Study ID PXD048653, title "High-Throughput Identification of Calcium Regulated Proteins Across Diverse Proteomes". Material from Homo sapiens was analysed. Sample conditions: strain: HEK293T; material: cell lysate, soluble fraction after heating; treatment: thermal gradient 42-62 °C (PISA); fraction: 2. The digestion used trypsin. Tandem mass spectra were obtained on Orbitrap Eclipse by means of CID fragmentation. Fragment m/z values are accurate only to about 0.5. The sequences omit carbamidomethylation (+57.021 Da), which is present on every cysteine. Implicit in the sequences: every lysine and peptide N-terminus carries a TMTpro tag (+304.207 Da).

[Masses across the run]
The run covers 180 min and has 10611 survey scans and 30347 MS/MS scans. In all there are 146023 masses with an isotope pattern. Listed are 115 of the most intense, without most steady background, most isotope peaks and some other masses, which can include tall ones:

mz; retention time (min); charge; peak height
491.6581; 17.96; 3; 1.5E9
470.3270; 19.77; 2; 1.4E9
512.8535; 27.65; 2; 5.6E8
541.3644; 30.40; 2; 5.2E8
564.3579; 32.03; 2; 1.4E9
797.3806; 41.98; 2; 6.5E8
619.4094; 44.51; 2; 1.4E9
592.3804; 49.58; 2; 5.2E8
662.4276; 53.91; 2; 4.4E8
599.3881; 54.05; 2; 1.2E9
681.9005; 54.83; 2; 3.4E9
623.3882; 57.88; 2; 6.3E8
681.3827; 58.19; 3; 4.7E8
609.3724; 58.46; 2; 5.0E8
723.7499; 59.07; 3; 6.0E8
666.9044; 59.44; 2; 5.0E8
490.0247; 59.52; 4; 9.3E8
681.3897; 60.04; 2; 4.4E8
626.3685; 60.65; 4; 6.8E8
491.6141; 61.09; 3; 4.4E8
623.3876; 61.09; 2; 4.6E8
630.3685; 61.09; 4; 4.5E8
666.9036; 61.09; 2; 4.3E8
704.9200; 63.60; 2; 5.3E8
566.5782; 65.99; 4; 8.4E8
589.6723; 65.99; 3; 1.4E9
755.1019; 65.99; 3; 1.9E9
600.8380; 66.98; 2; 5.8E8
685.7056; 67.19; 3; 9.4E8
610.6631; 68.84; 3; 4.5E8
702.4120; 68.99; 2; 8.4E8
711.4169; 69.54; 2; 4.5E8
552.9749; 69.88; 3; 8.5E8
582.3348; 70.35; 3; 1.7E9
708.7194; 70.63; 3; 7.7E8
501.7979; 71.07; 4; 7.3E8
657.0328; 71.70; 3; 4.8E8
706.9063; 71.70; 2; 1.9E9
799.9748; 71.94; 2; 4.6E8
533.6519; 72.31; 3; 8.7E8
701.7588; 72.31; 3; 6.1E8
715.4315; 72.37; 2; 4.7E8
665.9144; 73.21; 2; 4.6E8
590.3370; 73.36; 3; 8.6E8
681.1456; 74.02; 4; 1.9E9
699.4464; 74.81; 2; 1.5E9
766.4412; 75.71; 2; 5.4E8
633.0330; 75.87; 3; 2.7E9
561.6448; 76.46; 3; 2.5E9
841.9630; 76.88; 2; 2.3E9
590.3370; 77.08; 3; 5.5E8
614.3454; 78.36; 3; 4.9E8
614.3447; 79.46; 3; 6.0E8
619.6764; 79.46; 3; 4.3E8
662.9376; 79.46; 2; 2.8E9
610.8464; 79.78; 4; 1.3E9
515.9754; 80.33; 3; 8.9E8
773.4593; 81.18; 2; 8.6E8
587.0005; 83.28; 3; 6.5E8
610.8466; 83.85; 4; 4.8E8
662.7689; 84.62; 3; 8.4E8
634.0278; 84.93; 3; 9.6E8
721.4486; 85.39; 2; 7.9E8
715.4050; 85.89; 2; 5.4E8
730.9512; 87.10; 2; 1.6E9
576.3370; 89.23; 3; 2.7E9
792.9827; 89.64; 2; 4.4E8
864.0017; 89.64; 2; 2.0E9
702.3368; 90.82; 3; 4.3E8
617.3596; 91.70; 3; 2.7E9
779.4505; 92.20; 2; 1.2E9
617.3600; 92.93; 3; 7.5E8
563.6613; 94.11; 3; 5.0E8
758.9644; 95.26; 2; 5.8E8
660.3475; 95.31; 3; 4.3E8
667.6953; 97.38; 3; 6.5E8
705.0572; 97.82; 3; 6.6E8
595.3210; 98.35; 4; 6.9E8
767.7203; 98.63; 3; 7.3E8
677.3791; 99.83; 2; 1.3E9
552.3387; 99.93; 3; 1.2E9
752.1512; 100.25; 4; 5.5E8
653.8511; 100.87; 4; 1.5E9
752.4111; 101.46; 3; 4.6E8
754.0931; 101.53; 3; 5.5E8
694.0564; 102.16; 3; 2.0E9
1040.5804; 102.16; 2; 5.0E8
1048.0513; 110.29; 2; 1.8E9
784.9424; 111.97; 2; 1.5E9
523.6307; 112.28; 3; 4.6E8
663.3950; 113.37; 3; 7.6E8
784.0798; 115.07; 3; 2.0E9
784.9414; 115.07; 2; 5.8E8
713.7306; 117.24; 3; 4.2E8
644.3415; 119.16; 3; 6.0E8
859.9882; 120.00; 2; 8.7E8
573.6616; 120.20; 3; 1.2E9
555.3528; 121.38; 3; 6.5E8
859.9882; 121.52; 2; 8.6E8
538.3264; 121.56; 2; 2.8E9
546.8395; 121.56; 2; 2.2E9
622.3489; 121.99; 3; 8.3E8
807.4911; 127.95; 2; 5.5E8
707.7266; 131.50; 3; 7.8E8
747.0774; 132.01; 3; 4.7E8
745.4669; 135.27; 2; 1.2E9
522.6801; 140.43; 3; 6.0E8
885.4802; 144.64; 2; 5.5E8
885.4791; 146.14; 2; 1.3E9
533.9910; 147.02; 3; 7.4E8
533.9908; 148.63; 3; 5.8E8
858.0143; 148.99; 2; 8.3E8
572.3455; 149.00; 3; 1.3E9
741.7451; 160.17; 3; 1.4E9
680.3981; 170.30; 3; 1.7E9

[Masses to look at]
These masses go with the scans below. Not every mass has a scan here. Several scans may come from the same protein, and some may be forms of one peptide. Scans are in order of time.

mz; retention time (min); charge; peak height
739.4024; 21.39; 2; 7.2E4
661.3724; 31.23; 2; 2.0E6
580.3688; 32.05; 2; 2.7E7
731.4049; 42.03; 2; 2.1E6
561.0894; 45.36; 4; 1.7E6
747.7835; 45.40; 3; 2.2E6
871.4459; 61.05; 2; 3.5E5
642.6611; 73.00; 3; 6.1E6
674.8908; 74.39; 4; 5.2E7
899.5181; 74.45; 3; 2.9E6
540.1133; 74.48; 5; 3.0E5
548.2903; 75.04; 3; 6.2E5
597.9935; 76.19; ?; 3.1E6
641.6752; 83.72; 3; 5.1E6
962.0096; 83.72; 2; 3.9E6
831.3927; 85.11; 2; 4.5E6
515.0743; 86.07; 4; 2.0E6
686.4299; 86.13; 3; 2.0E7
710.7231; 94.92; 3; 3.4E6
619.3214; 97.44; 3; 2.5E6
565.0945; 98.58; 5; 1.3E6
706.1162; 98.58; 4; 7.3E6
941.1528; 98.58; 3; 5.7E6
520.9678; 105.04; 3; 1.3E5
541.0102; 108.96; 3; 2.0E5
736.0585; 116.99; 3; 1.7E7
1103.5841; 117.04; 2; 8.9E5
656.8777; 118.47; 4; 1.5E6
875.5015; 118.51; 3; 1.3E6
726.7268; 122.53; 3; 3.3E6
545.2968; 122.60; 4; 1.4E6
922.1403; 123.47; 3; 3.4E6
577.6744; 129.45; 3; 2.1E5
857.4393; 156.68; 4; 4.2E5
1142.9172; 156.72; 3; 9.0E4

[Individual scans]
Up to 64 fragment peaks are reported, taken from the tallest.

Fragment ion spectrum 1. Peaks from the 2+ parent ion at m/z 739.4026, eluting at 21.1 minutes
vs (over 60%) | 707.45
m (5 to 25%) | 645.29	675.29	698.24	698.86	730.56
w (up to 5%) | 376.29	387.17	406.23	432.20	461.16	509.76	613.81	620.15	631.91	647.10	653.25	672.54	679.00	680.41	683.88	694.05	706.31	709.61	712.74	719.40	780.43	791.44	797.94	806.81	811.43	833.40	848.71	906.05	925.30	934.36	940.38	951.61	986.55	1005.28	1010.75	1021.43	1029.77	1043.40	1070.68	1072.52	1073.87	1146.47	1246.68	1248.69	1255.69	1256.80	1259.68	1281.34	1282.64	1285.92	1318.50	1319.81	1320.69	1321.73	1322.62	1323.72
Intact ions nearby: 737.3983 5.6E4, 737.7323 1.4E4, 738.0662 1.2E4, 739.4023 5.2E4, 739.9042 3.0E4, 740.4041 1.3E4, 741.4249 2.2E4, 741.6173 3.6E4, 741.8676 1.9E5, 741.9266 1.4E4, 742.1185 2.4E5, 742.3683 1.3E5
Ion assignments:
698.24: y3 +CSK
811.43: y4 +L
406.23: b1 +T
780.43: b4 +M[+15.9949]NL
730.56: prec-H2O 2+
Sequence: TM[+15.9949]NLCSK
Estimated confidence: probable, 90%
From: AN1-type zinc finger protein 3 (ZFAND3, Q9H8U3)

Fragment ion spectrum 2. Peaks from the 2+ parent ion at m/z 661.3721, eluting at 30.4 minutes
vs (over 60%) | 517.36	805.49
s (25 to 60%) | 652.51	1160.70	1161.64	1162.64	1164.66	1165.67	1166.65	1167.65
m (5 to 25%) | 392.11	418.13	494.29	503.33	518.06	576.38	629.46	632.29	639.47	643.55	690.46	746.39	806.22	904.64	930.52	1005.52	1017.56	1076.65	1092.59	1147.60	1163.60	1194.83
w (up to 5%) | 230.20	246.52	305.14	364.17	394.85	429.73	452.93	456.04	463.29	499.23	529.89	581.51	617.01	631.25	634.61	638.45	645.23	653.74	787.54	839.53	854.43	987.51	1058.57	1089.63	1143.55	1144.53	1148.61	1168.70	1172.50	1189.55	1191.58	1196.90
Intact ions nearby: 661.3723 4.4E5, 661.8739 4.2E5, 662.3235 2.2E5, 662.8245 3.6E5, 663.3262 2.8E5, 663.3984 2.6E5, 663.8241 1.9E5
Ion assignments:
517.36: y5
632.29: y6 +D
746.39: y7 +N
930.52: y9 +AL
463.29: b2 +SA
576.38: b3 +L
690.46: b4 +N
805.49: b5 +D
904.64: b6 +V
1005.52: b7 +T
1076.65: b8 +A
1147.60: b9 +A
787.54: b5-H2O
987.51: b7-H2O
1058.57: b8-H2O
652.51: prec-H2O 2+
1148.61: b9 13C
Sequence: SALNDVTAAR
Estimated confidence: confident, 99%
From: Tetratricopeptide repeat protein 4 (TTC4, O95801)

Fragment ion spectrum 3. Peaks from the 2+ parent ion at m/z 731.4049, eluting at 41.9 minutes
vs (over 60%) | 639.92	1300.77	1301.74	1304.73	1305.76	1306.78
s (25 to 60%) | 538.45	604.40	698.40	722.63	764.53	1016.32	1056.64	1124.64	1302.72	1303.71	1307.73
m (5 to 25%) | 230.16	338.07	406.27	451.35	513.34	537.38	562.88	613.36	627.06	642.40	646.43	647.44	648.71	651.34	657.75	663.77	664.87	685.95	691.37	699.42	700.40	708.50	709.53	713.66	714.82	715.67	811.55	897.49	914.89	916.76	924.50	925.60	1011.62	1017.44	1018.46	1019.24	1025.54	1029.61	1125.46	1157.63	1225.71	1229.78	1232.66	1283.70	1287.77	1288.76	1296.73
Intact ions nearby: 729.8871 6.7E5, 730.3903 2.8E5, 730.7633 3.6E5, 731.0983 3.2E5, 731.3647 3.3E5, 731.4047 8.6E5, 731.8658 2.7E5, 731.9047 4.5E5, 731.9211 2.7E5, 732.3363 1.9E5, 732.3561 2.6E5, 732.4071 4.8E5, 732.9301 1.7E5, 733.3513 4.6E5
Relative to scan 1, this peptide measures about 16.00 Da lighter. Recurring here: that scan's b1, y3 and y4. Shifted by that mass: that scan's b4 to 764.53.
Ion assignments:
451.35: y1 +K
538.45: y2 +S
698.40: y3 +C
811.55: y4 +L
925.60: y5 +N
1056.64: y6 +M
406.27: b1 +T
537.38: b2 +M
651.34: b3 +N
764.53: b4 +L
924.50: b5 +C
1011.62: b6 +S
722.63: prec-H2O 2+
699.42: y3 13C
Sequence: TMNLCSK
Estimated confidence: confident, 99%
From: AN1-type zinc finger protein 3 (ZFAND3, Q9H8U3)

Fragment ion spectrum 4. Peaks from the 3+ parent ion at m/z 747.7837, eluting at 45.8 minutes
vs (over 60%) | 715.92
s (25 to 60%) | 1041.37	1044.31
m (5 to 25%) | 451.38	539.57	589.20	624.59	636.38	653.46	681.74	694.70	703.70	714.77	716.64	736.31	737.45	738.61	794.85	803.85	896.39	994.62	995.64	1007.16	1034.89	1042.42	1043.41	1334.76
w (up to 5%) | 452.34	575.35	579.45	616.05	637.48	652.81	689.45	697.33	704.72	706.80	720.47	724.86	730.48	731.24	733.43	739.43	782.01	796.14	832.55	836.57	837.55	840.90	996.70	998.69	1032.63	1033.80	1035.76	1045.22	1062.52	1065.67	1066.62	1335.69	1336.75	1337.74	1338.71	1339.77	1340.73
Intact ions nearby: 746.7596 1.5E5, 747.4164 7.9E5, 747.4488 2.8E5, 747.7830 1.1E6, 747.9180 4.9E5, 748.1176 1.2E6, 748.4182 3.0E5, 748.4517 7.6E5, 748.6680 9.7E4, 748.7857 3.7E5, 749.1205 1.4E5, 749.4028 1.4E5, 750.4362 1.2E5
Ion assignments:
451.38: y1 +K
579.45: y2 +Q
636.38: y3 +G
836.57: y5 +VT
994.62: y7 +GT
1065.67: y8 +A
539.57: b5 2+
589.20: b6 2+ +V
624.59: b7 2+ +A
703.70: b9 2+ +GT
803.85: b11 2+ +VT
694.70: b9-H2O 2+
737.45: y4 or b1
452.34: y1 13C
637.48: y3 13C
Sequence: KGPGEVAGTVTGQK
Estimated confidence: confident, 99%
From: N(6)-adenosine-methyltransferase catalytic subunit METTL3 (METTL3, Q86U44)

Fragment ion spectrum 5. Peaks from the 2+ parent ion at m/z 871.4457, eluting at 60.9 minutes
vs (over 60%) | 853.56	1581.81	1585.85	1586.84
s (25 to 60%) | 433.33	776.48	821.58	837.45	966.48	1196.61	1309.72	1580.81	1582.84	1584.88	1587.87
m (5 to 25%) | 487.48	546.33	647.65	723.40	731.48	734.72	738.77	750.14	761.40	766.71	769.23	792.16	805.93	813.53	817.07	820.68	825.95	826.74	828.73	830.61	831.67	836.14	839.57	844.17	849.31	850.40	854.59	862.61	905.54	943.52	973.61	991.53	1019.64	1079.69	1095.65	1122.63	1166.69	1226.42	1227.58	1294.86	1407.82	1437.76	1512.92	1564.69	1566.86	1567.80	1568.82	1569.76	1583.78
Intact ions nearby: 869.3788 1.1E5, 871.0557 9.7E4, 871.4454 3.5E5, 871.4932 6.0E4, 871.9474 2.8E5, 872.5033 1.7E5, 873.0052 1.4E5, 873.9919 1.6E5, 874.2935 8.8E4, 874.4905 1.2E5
Ion assignments:
723.40: y5
837.45: y6 +N
966.48: y7 +E
1095.65: y8 +E
1196.61: y9 +T
1309.72: y10 +I
433.33: b1 +Q
546.33: b2 +I
776.48: b4 +TE
905.54: b5 +E
1019.64: b6 +N
1166.69: b7 +F
1407.82: b9 +QL
1567.80: b10 +C
862.61: prec-H2O 2+
1568.82: b10 13C
Sequence: QITEENFQLCR
Estimated confidence: confident, 99%
From: Sacsin (SACS, Q9NZJ4)

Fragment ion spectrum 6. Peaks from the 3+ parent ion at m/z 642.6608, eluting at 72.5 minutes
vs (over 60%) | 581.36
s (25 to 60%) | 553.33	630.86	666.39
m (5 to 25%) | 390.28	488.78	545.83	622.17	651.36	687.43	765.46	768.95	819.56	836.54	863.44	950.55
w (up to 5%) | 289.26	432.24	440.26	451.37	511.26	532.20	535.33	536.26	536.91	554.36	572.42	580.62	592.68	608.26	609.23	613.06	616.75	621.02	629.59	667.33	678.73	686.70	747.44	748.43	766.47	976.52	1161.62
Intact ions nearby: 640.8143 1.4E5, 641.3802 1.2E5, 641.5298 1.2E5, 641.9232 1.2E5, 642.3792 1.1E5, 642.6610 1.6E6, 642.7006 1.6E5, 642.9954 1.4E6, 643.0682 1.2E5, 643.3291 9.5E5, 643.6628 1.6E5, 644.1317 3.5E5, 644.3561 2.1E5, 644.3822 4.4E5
Ion assignments:
289.26: y2 +NR
390.28: y3 +T
553.33: y4 +Y
666.39: y5 +L
765.46: y6 +V
836.54: y7 +A
950.55: y8 +N
651.36: b3 +CAD
863.44: b5 +PD
976.52: b6 +L
488.78: b6 2+
545.83: b7 2+ +N
1161.62: b8 +A
581.36: b8 2+
630.86: b9 2+ +V
768.95: b11 2+ +LY
629.59: y11-H2O 2+
572.42: b8-H2O 2+
554.36: y4 13C
667.33: y5 13C
766.47: y6 13C
Sequence: CADPDLNAVLYTNR
Estimated confidence: confident, 99%
From: Tetratricopeptide repeat protein 4 (TTC4, O95801)

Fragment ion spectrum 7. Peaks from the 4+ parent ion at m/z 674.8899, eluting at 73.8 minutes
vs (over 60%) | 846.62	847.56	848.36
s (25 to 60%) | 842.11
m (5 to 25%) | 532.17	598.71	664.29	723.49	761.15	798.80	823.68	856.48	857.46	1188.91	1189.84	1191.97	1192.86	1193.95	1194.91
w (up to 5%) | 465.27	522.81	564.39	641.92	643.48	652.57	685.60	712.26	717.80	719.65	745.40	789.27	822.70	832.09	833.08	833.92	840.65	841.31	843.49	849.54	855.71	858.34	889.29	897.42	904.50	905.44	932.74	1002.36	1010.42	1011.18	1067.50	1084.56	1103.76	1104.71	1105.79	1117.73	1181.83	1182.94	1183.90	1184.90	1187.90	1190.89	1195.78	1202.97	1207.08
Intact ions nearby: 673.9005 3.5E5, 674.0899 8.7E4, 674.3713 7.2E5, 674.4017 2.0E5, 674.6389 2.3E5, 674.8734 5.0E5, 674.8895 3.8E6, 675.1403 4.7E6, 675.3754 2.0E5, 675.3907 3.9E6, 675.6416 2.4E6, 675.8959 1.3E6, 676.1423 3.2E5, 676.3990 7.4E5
Ion assignments:
1103.76: y9
846.62: y11 2+ +KR
598.71: y12 3+ +T
465.27: b1 +C
904.50: b5
723.49: b13 3+
761.15: b14 3+ +L
798.80: b15 3+ +I
905.44: b5 13C
Sequence: CVNPETKRPYTVILIER
Estimated confidence: confident, 99%
From: Ribosome maturation protein SBDS (SBDS, Q9Y3A5)

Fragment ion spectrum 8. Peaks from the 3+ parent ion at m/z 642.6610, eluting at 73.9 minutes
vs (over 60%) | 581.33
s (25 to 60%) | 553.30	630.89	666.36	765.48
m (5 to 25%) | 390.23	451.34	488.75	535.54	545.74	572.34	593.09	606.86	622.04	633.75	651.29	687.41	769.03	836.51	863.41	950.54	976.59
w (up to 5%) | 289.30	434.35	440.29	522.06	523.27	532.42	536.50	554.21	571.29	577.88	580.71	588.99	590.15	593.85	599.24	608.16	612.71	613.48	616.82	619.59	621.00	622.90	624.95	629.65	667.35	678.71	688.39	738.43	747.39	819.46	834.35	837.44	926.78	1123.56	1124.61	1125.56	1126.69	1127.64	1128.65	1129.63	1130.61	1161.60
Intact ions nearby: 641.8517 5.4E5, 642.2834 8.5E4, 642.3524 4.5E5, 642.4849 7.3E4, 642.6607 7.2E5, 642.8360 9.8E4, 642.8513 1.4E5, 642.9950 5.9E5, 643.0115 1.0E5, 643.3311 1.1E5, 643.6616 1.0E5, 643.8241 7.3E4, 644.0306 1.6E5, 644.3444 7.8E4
Same precursor as scan 6. Recurring here: scan 6's b11 2+, y2, y3, y4, y5, y6, y7 and y8.
Ion assignments:
289.30: y2 +NR
390.23: y3 +T
553.30: y4 +Y
666.36: y5 +L
765.48: y6 +V
836.51: y7 +A
950.54: y8 +N
651.29: b3 +CAD
863.41: b5 +PD
976.59: b6 +L
545.74: b7 2+ +N
1161.60: b8 +A
581.33: b8 2+
630.89: b9 2+ +V
769.03: b11 2+ +LY
747.39: y6-H2O
572.34: b8-H2O 2+
622.04: b9-H2O 2+
554.21: y4 13C
667.35: y5 13C
837.44: y7 13C
Sequence: CADPDLNAVLYTNR
Estimated confidence: confident, 99%
From: Tetratricopeptide repeat protein 4 (TTC4, O95801)

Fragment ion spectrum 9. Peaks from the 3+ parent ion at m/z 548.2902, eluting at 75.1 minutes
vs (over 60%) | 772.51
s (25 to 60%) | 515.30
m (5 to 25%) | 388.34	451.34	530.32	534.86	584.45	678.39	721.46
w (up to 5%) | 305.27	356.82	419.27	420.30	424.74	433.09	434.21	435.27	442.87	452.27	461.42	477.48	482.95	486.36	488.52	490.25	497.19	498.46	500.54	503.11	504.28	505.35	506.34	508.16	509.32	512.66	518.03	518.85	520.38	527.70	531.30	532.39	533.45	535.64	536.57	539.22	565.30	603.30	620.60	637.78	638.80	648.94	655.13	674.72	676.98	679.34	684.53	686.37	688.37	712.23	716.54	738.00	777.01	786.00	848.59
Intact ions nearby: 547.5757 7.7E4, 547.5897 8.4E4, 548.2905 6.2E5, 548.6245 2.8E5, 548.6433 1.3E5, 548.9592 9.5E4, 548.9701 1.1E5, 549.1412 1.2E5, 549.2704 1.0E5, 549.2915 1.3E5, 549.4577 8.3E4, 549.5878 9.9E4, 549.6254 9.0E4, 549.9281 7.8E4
Ion assignments: no ion series assigned
Sequence: not identified

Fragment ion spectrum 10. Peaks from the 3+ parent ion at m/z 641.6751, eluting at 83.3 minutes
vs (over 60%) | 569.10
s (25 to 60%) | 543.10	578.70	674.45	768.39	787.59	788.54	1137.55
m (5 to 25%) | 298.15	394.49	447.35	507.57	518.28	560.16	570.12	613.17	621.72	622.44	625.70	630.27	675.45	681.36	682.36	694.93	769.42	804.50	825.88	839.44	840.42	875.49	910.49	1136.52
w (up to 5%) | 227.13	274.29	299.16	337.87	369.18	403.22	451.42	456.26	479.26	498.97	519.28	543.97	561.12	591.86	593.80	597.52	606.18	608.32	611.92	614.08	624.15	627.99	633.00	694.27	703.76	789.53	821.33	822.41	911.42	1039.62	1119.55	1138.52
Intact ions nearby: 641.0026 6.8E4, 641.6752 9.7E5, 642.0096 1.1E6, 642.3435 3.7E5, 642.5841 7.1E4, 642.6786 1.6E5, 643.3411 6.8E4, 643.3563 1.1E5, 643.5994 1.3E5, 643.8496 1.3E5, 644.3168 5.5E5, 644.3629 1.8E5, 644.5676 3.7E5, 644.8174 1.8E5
Ion assignments:
274.29: y2 +VR
403.22: y3 +E
518.28: y4 +D
681.36: y5 +Y
768.39: y6 +S
839.44: y7 +A
910.49: y8 +A
1039.62: y9 +E
1136.52: y10 +P
569.10: y10 2+
625.70: y11 2+ +L
447.35: b2 +AA
674.45: b4 +LN
787.59: b5 +L
394.49: b5 2+
507.57: b7 2+ +PE
543.10: b8 2+ +A
578.70: b9 2+ +A
621.72: b10 2+ +S
822.41: y7-NH3
1119.55: y10-NH3
613.17: b10-H2O 2+
519.28: y4 13C
675.45: b4 13C
Sequence: AALNLPEAASYDEVR
Estimated confidence: confident, 99%
From: DNA-directed RNA polymerase I subunit RPA1 (POLR1A, O95602)

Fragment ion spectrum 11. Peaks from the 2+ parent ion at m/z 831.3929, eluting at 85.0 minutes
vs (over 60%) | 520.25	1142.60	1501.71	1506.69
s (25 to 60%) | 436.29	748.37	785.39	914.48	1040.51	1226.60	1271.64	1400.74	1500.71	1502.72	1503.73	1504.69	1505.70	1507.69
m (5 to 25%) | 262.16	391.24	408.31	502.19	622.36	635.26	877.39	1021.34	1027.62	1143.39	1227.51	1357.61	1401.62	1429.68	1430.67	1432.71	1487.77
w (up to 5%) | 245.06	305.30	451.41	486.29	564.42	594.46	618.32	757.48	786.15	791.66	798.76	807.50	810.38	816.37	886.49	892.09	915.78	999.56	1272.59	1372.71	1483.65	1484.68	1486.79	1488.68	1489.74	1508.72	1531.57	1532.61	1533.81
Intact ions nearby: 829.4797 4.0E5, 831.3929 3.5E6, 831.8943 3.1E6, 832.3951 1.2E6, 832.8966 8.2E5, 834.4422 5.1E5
Ion assignments:
262.16: y2 +SR
391.24: y3 +E
520.25: y4 +E
635.26: y5 +D
748.37: y6 +L
877.39: y7 +E
1040.51: y8 +Y
1226.60: y9 +W
436.29: b1 +M
622.36: b2 +W
785.39: b3 +Y
914.48: b4 +E
1027.62: b5 +L
1142.60: b6 +D
1271.64: b7 +E
1400.74: b8 +E
1487.77: b9 +S
245.06: y2-NH3
502.19: y4-H2O
618.32: y5-NH3
408.31: a1
594.46: a2
757.48: a3
886.49: a4
999.56: a5
1372.71: a8
1227.51: y9 13C
1272.59: b7 13C
1401.62: b8 13C
1488.68: b9 13C
Sequence: MWYELDEESR
Estimated confidence: confident, 99%
From: DNA-directed RNA polymerase I subunit RPA1 (POLR1A, O95602)

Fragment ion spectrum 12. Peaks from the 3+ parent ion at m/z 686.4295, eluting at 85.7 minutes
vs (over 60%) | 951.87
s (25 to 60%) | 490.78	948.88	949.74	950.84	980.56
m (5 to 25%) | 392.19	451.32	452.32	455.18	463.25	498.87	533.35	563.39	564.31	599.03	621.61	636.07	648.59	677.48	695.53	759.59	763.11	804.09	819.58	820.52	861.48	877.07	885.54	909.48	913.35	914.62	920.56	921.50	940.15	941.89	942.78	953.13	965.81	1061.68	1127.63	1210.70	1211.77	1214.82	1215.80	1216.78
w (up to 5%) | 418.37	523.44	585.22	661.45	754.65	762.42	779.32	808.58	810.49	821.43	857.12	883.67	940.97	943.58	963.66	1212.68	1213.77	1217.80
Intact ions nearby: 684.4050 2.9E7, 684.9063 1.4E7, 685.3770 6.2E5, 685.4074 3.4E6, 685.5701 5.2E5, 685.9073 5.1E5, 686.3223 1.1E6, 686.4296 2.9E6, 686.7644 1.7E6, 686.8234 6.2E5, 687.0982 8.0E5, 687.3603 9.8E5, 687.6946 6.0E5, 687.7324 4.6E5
Ion assignments:
451.32: y1 +K
883.67: y2 +K
498.87: y3 2+ +L
599.03: y5 2+ +AE
648.59: y6 2+ +V
763.11: y8 2+ +QT
820.52: y9 2+ +D
418.37: b1 +L
533.35: b2 +D
661.45: b3 +Q
762.42: b4 +T
861.48: b5 +V
1061.68: b7 +AE
804.09: b9 2+ +LK
914.62: b6-H2O
Sequence: LDQTVAELKK
Estimated confidence: confident, 99%
From: Tubulin-specific chaperone cofactor E-like protein (TBCEL, Q5QJ74)

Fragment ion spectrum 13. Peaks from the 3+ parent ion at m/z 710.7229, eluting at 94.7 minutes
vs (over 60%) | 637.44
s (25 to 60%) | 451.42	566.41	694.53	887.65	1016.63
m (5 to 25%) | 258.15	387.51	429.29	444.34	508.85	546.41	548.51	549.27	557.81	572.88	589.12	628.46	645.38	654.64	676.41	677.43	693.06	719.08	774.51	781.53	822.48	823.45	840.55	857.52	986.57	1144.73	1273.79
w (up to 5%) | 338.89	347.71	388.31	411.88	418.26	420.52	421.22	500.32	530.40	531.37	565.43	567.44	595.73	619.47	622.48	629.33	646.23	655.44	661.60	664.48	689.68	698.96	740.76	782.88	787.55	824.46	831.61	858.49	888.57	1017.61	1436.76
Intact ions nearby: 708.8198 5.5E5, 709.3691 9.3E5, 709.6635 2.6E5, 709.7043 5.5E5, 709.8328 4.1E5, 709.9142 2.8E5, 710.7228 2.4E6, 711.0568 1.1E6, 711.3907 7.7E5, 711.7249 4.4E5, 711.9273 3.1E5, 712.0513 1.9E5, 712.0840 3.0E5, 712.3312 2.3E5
Ion assignments:
451.42: y1 +K
566.41: y2 +D
694.53: y3 +Q
857.52: y4 +Y
429.29: y4 2+
986.57: y5 +E
557.81: y6 2+ +Q
622.48: y7 2+ +E
418.26: b1 +L
546.41: b2 +Q
645.38: b3 +V
774.51: b4 +E
887.65: b5 +L
444.34: b5 2+
1016.63: b6 +E
508.85: b6 2+
1144.73: b7 +Q
572.88: b7 2+
1273.79: b8 +E
637.44: b8 2+
1436.76: b9 +Y
719.08: b9 2+
782.88: b10 2+ +Q
676.41: y3-H2O
677.43: y3-NH3
831.61: b11-H2O 2+
840.55: b11 2+ or y4-NH3
567.44: y2 13C
646.23: b3 13C
858.49: y4 13C
888.57: b5 13C
1017.61: b6 13C
Sequence: LQVELEQEYQDK
Estimated confidence: confident, 99%
From: 1-phosphatidylinositol 4,5-bisphosphate phosphodiesterase beta-1 (PLCB1, Q9NQ66)

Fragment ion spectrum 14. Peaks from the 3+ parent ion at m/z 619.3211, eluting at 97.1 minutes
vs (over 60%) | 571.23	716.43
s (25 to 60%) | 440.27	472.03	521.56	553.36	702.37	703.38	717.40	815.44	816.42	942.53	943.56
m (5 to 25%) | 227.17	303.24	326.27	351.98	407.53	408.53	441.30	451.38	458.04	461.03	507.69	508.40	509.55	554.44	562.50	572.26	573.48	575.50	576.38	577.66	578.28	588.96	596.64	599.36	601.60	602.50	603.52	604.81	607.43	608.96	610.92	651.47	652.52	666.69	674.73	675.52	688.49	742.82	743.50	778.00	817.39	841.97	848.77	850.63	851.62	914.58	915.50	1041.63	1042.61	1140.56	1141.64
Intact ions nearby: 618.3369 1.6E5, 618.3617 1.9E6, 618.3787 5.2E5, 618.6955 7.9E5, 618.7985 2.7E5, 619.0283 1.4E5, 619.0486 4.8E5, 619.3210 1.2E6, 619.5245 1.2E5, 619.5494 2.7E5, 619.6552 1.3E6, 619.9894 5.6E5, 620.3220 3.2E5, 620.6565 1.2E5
Ion assignments:
303.24: y2 +QR
440.27: y3 +H
571.23: y4 +M
702.37: y5 +M
351.98: y5 2+
815.44: y6 +L
408.53: y6 2+
458.04: y7 2+ +V
1140.56: y9 +PE
553.36: b2 +TF
716.43: b3 +Y
942.53: b5 +PE
472.03: b5 2+
1041.63: b6 +V
521.56: b6 2+
688.49: a3
914.58: y7 or a5
441.30: y3 13C
554.44: b2 13C
572.26: y4 13C
717.40: b3 13C
Sequence: TFYPEVLMMHQR
Estimated confidence: confident, 99%
From: Zinc finger protein 217 (ZNF217, O75362)

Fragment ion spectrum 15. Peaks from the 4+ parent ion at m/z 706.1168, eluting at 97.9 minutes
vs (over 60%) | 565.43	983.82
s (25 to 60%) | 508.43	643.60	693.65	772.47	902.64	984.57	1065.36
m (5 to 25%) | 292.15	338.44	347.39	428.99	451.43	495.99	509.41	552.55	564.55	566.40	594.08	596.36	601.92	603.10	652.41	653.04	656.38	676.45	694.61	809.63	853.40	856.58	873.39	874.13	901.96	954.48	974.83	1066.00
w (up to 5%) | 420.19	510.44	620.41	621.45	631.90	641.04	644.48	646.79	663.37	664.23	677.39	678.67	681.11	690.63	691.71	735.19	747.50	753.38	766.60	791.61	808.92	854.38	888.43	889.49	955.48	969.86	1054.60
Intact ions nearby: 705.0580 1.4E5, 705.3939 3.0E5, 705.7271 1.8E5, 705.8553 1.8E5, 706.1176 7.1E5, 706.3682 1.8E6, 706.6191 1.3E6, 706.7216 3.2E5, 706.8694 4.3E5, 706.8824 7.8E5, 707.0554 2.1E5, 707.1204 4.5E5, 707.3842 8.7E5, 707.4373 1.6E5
Ion assignments:
451.43: y1 +K
508.43: y2 +G
565.43: y3 +G
693.65: y4 +Q
856.58: y5 +Y
428.99: y5 2+
552.55: b6 2+
901.96: b13 2+
983.82: b14 2+ +Y
1065.36: b15 2+ +Y
676.45: y4-NH3
509.41: y2 13C
566.40: y3 13C
677.39: y4-NH3 13C
Sequence: LHCFQLTVTPDEGYYQGGK
Estimated confidence: confident, 99%
From: NEDD8-conjugating enzyme UBE2F (UBE2F, Q969M7)

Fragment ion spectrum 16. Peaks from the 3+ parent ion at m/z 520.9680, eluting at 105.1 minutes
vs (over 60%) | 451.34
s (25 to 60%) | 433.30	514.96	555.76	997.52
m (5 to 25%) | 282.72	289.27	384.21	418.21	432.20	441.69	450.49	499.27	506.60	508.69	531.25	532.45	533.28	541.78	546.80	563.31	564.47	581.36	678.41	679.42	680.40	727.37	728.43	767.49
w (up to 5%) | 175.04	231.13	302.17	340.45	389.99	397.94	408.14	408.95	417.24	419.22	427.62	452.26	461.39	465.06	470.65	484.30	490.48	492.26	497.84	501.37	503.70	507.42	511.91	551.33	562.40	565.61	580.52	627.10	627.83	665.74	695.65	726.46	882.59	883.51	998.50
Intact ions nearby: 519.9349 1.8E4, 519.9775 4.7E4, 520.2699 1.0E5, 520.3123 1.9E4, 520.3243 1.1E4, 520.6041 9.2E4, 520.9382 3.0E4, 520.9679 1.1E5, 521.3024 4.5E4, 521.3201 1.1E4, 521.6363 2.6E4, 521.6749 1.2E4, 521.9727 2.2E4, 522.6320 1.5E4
Ion assignments:
451.34: y1 +K
564.47: y2 +L
282.72: y2 2+
679.42: y3 +D
397.94: y4 2+ +D
418.21: b1 +L
581.36: b2 +Y
767.49: b3 +W
384.21: b3 2+
882.59: b4 +D
441.69: b4 2+
997.52: b5 +D
499.27: b5 2+
555.76: b6 2+ +L
433.30: y1-H2O
514.96: prec-H2O 3+
419.22: b1 13C
452.26: y1 13C
565.61: y2 13C
680.40: y3 13C
998.50: b5 13C
Sequence: LYWDDLK
Estimated confidence: confident, 99%
From: Transferrin receptor protein 1 (TFRC, P02786)

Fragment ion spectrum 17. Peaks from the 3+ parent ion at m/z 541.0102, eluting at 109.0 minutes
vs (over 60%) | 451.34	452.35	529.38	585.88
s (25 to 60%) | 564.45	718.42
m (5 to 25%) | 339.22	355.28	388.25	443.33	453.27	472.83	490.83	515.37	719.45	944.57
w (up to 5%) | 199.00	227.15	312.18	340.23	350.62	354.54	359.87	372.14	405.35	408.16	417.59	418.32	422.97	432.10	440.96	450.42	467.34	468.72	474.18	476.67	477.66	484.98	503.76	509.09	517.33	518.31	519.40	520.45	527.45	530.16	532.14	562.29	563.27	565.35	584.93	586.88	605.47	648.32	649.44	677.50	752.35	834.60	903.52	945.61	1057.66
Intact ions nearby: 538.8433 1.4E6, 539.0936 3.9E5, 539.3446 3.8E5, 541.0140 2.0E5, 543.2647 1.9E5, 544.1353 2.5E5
Ion assignments:
451.34: y1 +K
564.45: y2 +L
677.50: y3 +I
339.22: y3 2+
903.52: y5 +PE
718.42: b4
944.57: b6 +PE
472.83: b6 2+
1057.66: b7 +I
529.38: b7 2+
585.88: b8 2+ +L
443.33: y5-H2O 2+
565.35: y2 13C
719.45: b4 13C
945.61: b6 13C
Sequence: VNSLPEILK
Estimated confidence: confident, 99%
From: Sacsin (SACS, Q9NZJ4)

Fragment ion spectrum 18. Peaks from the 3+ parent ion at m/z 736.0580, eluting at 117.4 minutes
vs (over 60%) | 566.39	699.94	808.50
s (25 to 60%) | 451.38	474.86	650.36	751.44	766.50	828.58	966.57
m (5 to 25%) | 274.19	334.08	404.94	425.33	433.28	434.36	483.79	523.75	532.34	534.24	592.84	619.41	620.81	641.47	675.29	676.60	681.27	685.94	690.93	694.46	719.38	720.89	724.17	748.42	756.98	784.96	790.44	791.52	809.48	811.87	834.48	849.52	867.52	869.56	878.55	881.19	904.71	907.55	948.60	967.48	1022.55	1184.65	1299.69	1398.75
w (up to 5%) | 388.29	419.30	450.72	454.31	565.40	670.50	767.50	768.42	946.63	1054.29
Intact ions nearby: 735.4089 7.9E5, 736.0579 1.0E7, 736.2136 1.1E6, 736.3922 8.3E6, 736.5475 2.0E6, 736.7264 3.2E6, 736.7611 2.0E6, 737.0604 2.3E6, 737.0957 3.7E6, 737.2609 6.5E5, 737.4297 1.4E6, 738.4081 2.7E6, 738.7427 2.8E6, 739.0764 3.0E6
Ion assignments:
451.38: y1 +K
566.39: y2 +D
694.46: y3 +Q
751.44: y4 +G
808.50: y5 +G
404.94: y5 2+
907.55: y6 +V
454.31: y6 2+
1022.55: y7 +D
620.81: y8 2+ +W[+31.9898]
670.50: y9 2+ +V
720.89: y10 2+ +T
419.30: b1 +N
532.34: b2 +I
619.41: b3 +S
766.50: b4 +F
867.52: b5 +T
966.57: b6 +V
483.79: b6 2+
1184.65: b7 +W[+31.9898]
592.84: b7 2+
1299.69: b8 +D
650.36: b8 2+
1398.75: b9 +V
699.94: b9 2+
756.98: b11 2+ +GG
878.55: b13 2+ +QD
433.28: y1-H2O
790.44: y5-H2O
791.52: y5-NH3
849.52: b5-H2O
948.60: b6-H2O
641.47: b8-H2O 2+
690.93: b9-H2O 2+
719.38: b10-H2O 2+
869.56: b13-H2O 2+
767.50: b4 13C
809.48: y5 13C
967.48: b6 13C
Sequence: NISFTVW[+31.9898]DVGGQDK
Estimated confidence: probable, 90%
From: ADP-ribosylation factor 3 (ARF3, P61204) (or a close relative)

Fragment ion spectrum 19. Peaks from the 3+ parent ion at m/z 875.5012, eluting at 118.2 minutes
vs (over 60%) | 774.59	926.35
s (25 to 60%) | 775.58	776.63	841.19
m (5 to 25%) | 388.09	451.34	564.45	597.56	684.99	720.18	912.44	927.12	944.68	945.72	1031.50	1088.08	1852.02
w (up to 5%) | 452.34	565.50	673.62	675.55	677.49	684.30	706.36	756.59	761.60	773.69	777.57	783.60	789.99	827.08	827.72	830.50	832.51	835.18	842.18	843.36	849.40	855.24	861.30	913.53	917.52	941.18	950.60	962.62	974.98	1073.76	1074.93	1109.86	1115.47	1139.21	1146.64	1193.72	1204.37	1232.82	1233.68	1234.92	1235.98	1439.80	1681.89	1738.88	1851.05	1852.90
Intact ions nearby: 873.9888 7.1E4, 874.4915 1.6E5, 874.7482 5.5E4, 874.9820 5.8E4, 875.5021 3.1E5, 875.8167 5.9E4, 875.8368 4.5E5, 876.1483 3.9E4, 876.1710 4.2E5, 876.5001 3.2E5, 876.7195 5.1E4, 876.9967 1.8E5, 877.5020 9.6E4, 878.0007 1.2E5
Ion assignments:
451.34: y1 +K
564.45: y2 +I
677.49: y3 +L
944.68: y6 +GLP
1073.76: y7 +E
1193.72: b8
597.56: b8 2+
720.18: b11 2+ +SSA
841.19: b13 2+ +LE
1031.50: b17 2+
1088.08: b18 2+ +I
675.55: b10-H2O 2+
774.59: y4 or b4
926.35: y15 2+ or b15 2+
452.34: y1 13C
565.50: y2 13C
945.72: y6 13C
1074.93: y7 13C
Sequence: RVLTSGCDSSALEGLPLIK
Estimated confidence: confident, 99%
From: Copper homeostasis protein cutC homolog (CUTC, Q9NTM9)

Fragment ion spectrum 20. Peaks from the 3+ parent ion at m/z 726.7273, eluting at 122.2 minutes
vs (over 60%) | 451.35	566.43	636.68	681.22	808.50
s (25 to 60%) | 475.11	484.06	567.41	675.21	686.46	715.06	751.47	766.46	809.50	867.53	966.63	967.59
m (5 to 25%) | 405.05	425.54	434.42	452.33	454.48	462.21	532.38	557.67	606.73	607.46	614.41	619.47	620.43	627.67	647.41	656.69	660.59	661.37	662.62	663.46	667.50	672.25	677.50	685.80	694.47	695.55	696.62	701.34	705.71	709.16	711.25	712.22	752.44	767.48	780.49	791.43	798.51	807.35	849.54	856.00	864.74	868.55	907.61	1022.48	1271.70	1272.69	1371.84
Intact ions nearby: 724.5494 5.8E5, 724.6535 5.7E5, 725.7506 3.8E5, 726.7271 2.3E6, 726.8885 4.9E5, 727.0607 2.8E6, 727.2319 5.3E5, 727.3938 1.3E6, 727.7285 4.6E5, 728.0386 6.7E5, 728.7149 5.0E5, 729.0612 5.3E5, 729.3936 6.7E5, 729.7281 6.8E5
Against scan 18, the neutral mass is about 27.99 Da lighter. The peaks in common include scan 18's y1, y2, y3, y4, y5, y6, y6 2+ and y7. Shifted by that mass, divided by the ion's charge: that scan's b8 to 1271.70, b8 2+ to 636.68, b13 2+ to 864.74, y8 2+ to 606.73, y9 2+ to 656.69.
Ion assignments:
451.35: y1 +K
566.43: y2 +D
694.47: y3 +Q
751.47: y4 +G
808.50: y5 +G
907.61: y6 +V
454.48: y6 2+
1022.48: y7 +D
606.73: y8 2+ +W[+3.9949]
656.69: y9 2+ +V
780.49: y11 2+ +FT
532.38: b2 +NI
619.47: b3 +S
766.46: b4 +F
867.53: b5 +T
966.63: b6 +V
1271.70: b8 +W[+3.9949]D
636.68: b8 2+
864.74: b13 2+
791.43: y5-NH3
647.41: y9-H2O 2+
849.54: b5-H2O
434.42: b5 2+ or y1-NH3
452.33: y1 13C
567.41: y2 13C
620.43: b3 13C
752.44: y4 13C
767.48: b4 13C
809.50: y5 13C
868.55: b5 13C
Sequence: NISFTVW[+3.9949]DVGGQDK
Estimated confidence: probable, 90%
From: ADP-ribosylation factor 3 (ARF3, P61204) (or a close relative)

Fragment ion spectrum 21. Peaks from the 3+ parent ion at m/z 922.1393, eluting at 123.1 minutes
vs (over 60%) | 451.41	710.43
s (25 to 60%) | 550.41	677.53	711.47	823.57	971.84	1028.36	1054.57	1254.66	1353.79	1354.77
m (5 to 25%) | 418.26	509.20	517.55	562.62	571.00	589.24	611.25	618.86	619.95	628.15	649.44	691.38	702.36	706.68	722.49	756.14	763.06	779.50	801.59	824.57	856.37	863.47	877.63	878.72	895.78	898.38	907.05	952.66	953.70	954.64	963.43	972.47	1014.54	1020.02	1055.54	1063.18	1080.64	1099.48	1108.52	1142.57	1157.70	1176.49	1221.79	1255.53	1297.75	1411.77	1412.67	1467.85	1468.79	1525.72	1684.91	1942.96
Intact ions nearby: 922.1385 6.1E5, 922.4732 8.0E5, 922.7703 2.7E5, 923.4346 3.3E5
Ion assignments:
451.41: y1 +K
550.41: y2 +V
710.43: y3 +C
823.57: y4 +I
952.66: y5 +E
1080.64: y6 +Q
1297.75: y8 +GC
649.44: y8 2+
1411.77: y9 +N
706.68: y9 2+
756.14: y10 2+ +V
856.37: y12 2+ +SI
418.26: b1 +L
722.49: b4 +CGS
779.50: b5 +G
1054.57: b7 +FQ
1254.66: b9 +SI
628.15: b9 2+
1353.79: b10 +V
677.53: b10 2+
1467.85: b11 +N
763.06: b12 2+ +G
1684.91: b13 +C
907.05: b14 2+ +Q
971.84: b15 2+ +E
1028.36: b16 2+ +I
1157.70: b18 2+ +CV
618.86: b9-H2O 2+
711.47: y3 13C
824.57: y4 13C
953.70: y5 13C
1055.54: b7 13C
1255.53: b9 13C
1354.77: b10 13C
1412.67: y9 13C
Sequence: LCGSGFQSIVNGCQEICVK
Estimated confidence: confident, 99%
From: 3-ketoacyl-CoA thiolase, mitochondrial (ACAA2, P42765)

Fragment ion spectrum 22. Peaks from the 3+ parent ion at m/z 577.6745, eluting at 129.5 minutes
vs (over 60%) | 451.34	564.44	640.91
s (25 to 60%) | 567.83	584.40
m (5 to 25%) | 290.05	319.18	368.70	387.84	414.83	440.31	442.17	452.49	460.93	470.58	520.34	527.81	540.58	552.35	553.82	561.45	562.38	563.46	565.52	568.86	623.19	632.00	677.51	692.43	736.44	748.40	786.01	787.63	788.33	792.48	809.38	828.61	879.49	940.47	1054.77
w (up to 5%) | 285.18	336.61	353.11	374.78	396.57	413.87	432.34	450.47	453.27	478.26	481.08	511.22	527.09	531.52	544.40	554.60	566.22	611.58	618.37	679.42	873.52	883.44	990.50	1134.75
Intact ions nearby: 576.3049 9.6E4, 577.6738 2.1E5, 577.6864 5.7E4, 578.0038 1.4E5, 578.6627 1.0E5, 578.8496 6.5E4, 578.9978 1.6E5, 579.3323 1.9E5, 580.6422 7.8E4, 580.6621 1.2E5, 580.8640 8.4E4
Ion assignments:
451.34: y1 +K
564.44: y2 +L
677.51: y3 +L
736.44: b4
368.70: b4 2+
883.44: b5 +F
940.47: b6 +G
527.81: b7 2+ +N
584.40: b8 2+ +L
632.00: b9-H2O 2+ or y9-NH3 2+
452.49: y1 13C
565.52: y2 13C
Sequence: M[+15.9949]GNIFGNLLK
Estimated confidence: confident, 99%
From: ADP-ribosylation factor 3 (ARF3, P61204)

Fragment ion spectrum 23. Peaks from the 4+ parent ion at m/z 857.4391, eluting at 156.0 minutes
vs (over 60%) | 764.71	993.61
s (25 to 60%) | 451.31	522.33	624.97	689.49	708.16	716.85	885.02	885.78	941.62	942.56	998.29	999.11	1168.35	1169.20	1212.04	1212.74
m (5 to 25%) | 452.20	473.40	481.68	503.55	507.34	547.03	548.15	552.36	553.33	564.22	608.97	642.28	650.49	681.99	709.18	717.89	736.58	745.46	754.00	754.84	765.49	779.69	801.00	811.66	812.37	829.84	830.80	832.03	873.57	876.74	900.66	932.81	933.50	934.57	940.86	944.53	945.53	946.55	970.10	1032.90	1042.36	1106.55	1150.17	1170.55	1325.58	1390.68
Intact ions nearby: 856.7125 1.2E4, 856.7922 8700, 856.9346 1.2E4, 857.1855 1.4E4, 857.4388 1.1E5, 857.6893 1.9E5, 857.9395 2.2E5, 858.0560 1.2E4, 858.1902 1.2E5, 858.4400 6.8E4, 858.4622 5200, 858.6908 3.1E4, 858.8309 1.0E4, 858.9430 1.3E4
Ion assignments:
451.31: y1 +K
522.33: y2 +A
650.49: y3 +Q
779.69: y4 +E
503.55: y6 2+ +PE
547.03: y7 2+ +S
624.97: y8 2+ +R
689.49: y9 2+ +E
754.00: y10 2+ +E
811.66: y11 2+ +D
885.02: y12 2+ +F
941.62: y13 2+ +I
998.29: y14 2+ +I
873.57: b5
944.53: b6 +A
716.85: b10 2+
829.84: b12 2+ +II
1168.35: b17 2+
1212.04: b18 2+ +S
452.20: y1 13C
945.53: b6 13C
Sequence: ENPDLACLQSIIFDEERSPEEQAK
Estimated confidence: confident, 99%
From: Tetratricopeptide repeat protein 4 (TTC4, O95801)

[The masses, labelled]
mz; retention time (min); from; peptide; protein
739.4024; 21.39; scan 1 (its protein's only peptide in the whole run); TM[+15.9949]NLCSK; ZFAND3 (rests on one peptide)
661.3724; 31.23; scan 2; SALNDVTAAR; TTC4
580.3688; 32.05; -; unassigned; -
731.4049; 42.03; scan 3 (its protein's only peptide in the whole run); TMNLCSK; ZFAND3 (rests on one peptide)
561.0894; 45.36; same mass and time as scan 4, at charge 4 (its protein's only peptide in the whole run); KGPGEVAGTVTGQK; METTL3 (rests on one peptide)
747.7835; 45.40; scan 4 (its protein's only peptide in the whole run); KGPGEVAGTVTGQK; METTL3 (rests on one peptide)
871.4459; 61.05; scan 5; QITEENFQLCR; SACS
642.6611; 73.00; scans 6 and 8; CADPDLNAVLYTNR; TTC4
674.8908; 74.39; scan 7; CVNPETKRPYTVILIER; SBDS
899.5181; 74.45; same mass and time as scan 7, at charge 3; CVNPETKRPYTVILIER; SBDS
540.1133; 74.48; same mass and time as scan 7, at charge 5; CVNPETKRPYTVILIER; SBDS
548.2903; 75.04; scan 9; unassigned; -
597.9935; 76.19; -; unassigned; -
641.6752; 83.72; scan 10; AALNLPEAASYDEVR; POLR1A
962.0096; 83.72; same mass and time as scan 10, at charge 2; AALNLPEAASYDEVR; POLR1A
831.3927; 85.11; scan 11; MWYELDEESR; POLR1A
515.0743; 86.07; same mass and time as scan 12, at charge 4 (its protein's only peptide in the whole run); LDQTVAELKK; TBCEL (rests on one peptide)
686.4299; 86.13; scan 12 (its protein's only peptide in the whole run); LDQTVAELKK; TBCEL (rests on one peptide)
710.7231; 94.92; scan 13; LQVELEQEYQDK; PLCB1
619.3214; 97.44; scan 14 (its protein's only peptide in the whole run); TFYPEVLMMHQR; ZNF217 (rests on one peptide)
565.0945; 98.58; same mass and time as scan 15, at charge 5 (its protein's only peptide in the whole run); LHCFQLTVTPDEGYYQGGK; UBE2F (rests on one peptide)
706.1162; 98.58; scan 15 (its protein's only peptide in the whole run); LHCFQLTVTPDEGYYQGGK; UBE2F (rests on one peptide)
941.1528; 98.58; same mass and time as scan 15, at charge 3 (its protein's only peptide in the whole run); LHCFQLTVTPDEGYYQGGK; UBE2F (rests on one peptide)
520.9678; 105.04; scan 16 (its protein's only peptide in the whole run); LYWDDLK; TFRC (rests on one peptide)
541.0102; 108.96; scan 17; VNSLPEILK; SACS
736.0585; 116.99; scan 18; NISFTVW[+31.9898]DVGGQDK; ARF3 (or a close relative)
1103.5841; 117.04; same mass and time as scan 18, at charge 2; NISFTVW[+31.9898]DVGGQDK; ARF3 (or a close relative)
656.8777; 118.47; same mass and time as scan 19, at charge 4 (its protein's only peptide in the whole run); RVLTSGCDSSALEGLPLIK; CUTC (rests on one peptide)
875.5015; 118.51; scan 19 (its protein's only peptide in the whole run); RVLTSGCDSSALEGLPLIK; CUTC (rests on one peptide)
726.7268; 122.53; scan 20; NISFTVW[+3.9949]DVGGQDK; ARF3 (or a close relative)
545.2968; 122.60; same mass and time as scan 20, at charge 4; NISFTVW[+3.9949]DVGGQDK; ARF3 (or a close relative)
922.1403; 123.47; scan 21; LCGSGFQSIVNGCQEICVK; ACAA2
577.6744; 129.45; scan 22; M[+15.9949]GNIFGNLLK; ARF3
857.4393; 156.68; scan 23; ENPDLACLQSIIFDEERSPEEQAK; TTC4
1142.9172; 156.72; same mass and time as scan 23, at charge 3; ENPDLACLQSIIFDEERSPEEQAK; TTC4

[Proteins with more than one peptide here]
- Scans 2, 6, 8 and 23: 3 peptides of Tetratricopeptide repeat protein 4 (TTC4, O95801). These scans cover residues 57-80, 110-123 and 135-144 of its 387 residues.
- Scans 5 and 17: 2 peptides of Sacsin (SACS, Q9NZJ4). These scans cover residues 2415-2425 and 4300-4308 of its 4579 residues.
- Scans 10 and 11: 2 peptides of DNA-directed RNA polymerase I subunit RPA1 (POLR1A, O95602). These scans cover residues 829-843 and 1123-1132 of its 1720 residues.
- Scans 18, 20 and 22: 2 peptides of ADP-ribosylation factor 3 (ARF3, P61204). These scans cover residues 1-10 and 60-73 of its 181 residues. 1 of the peptides could also come from a close relative.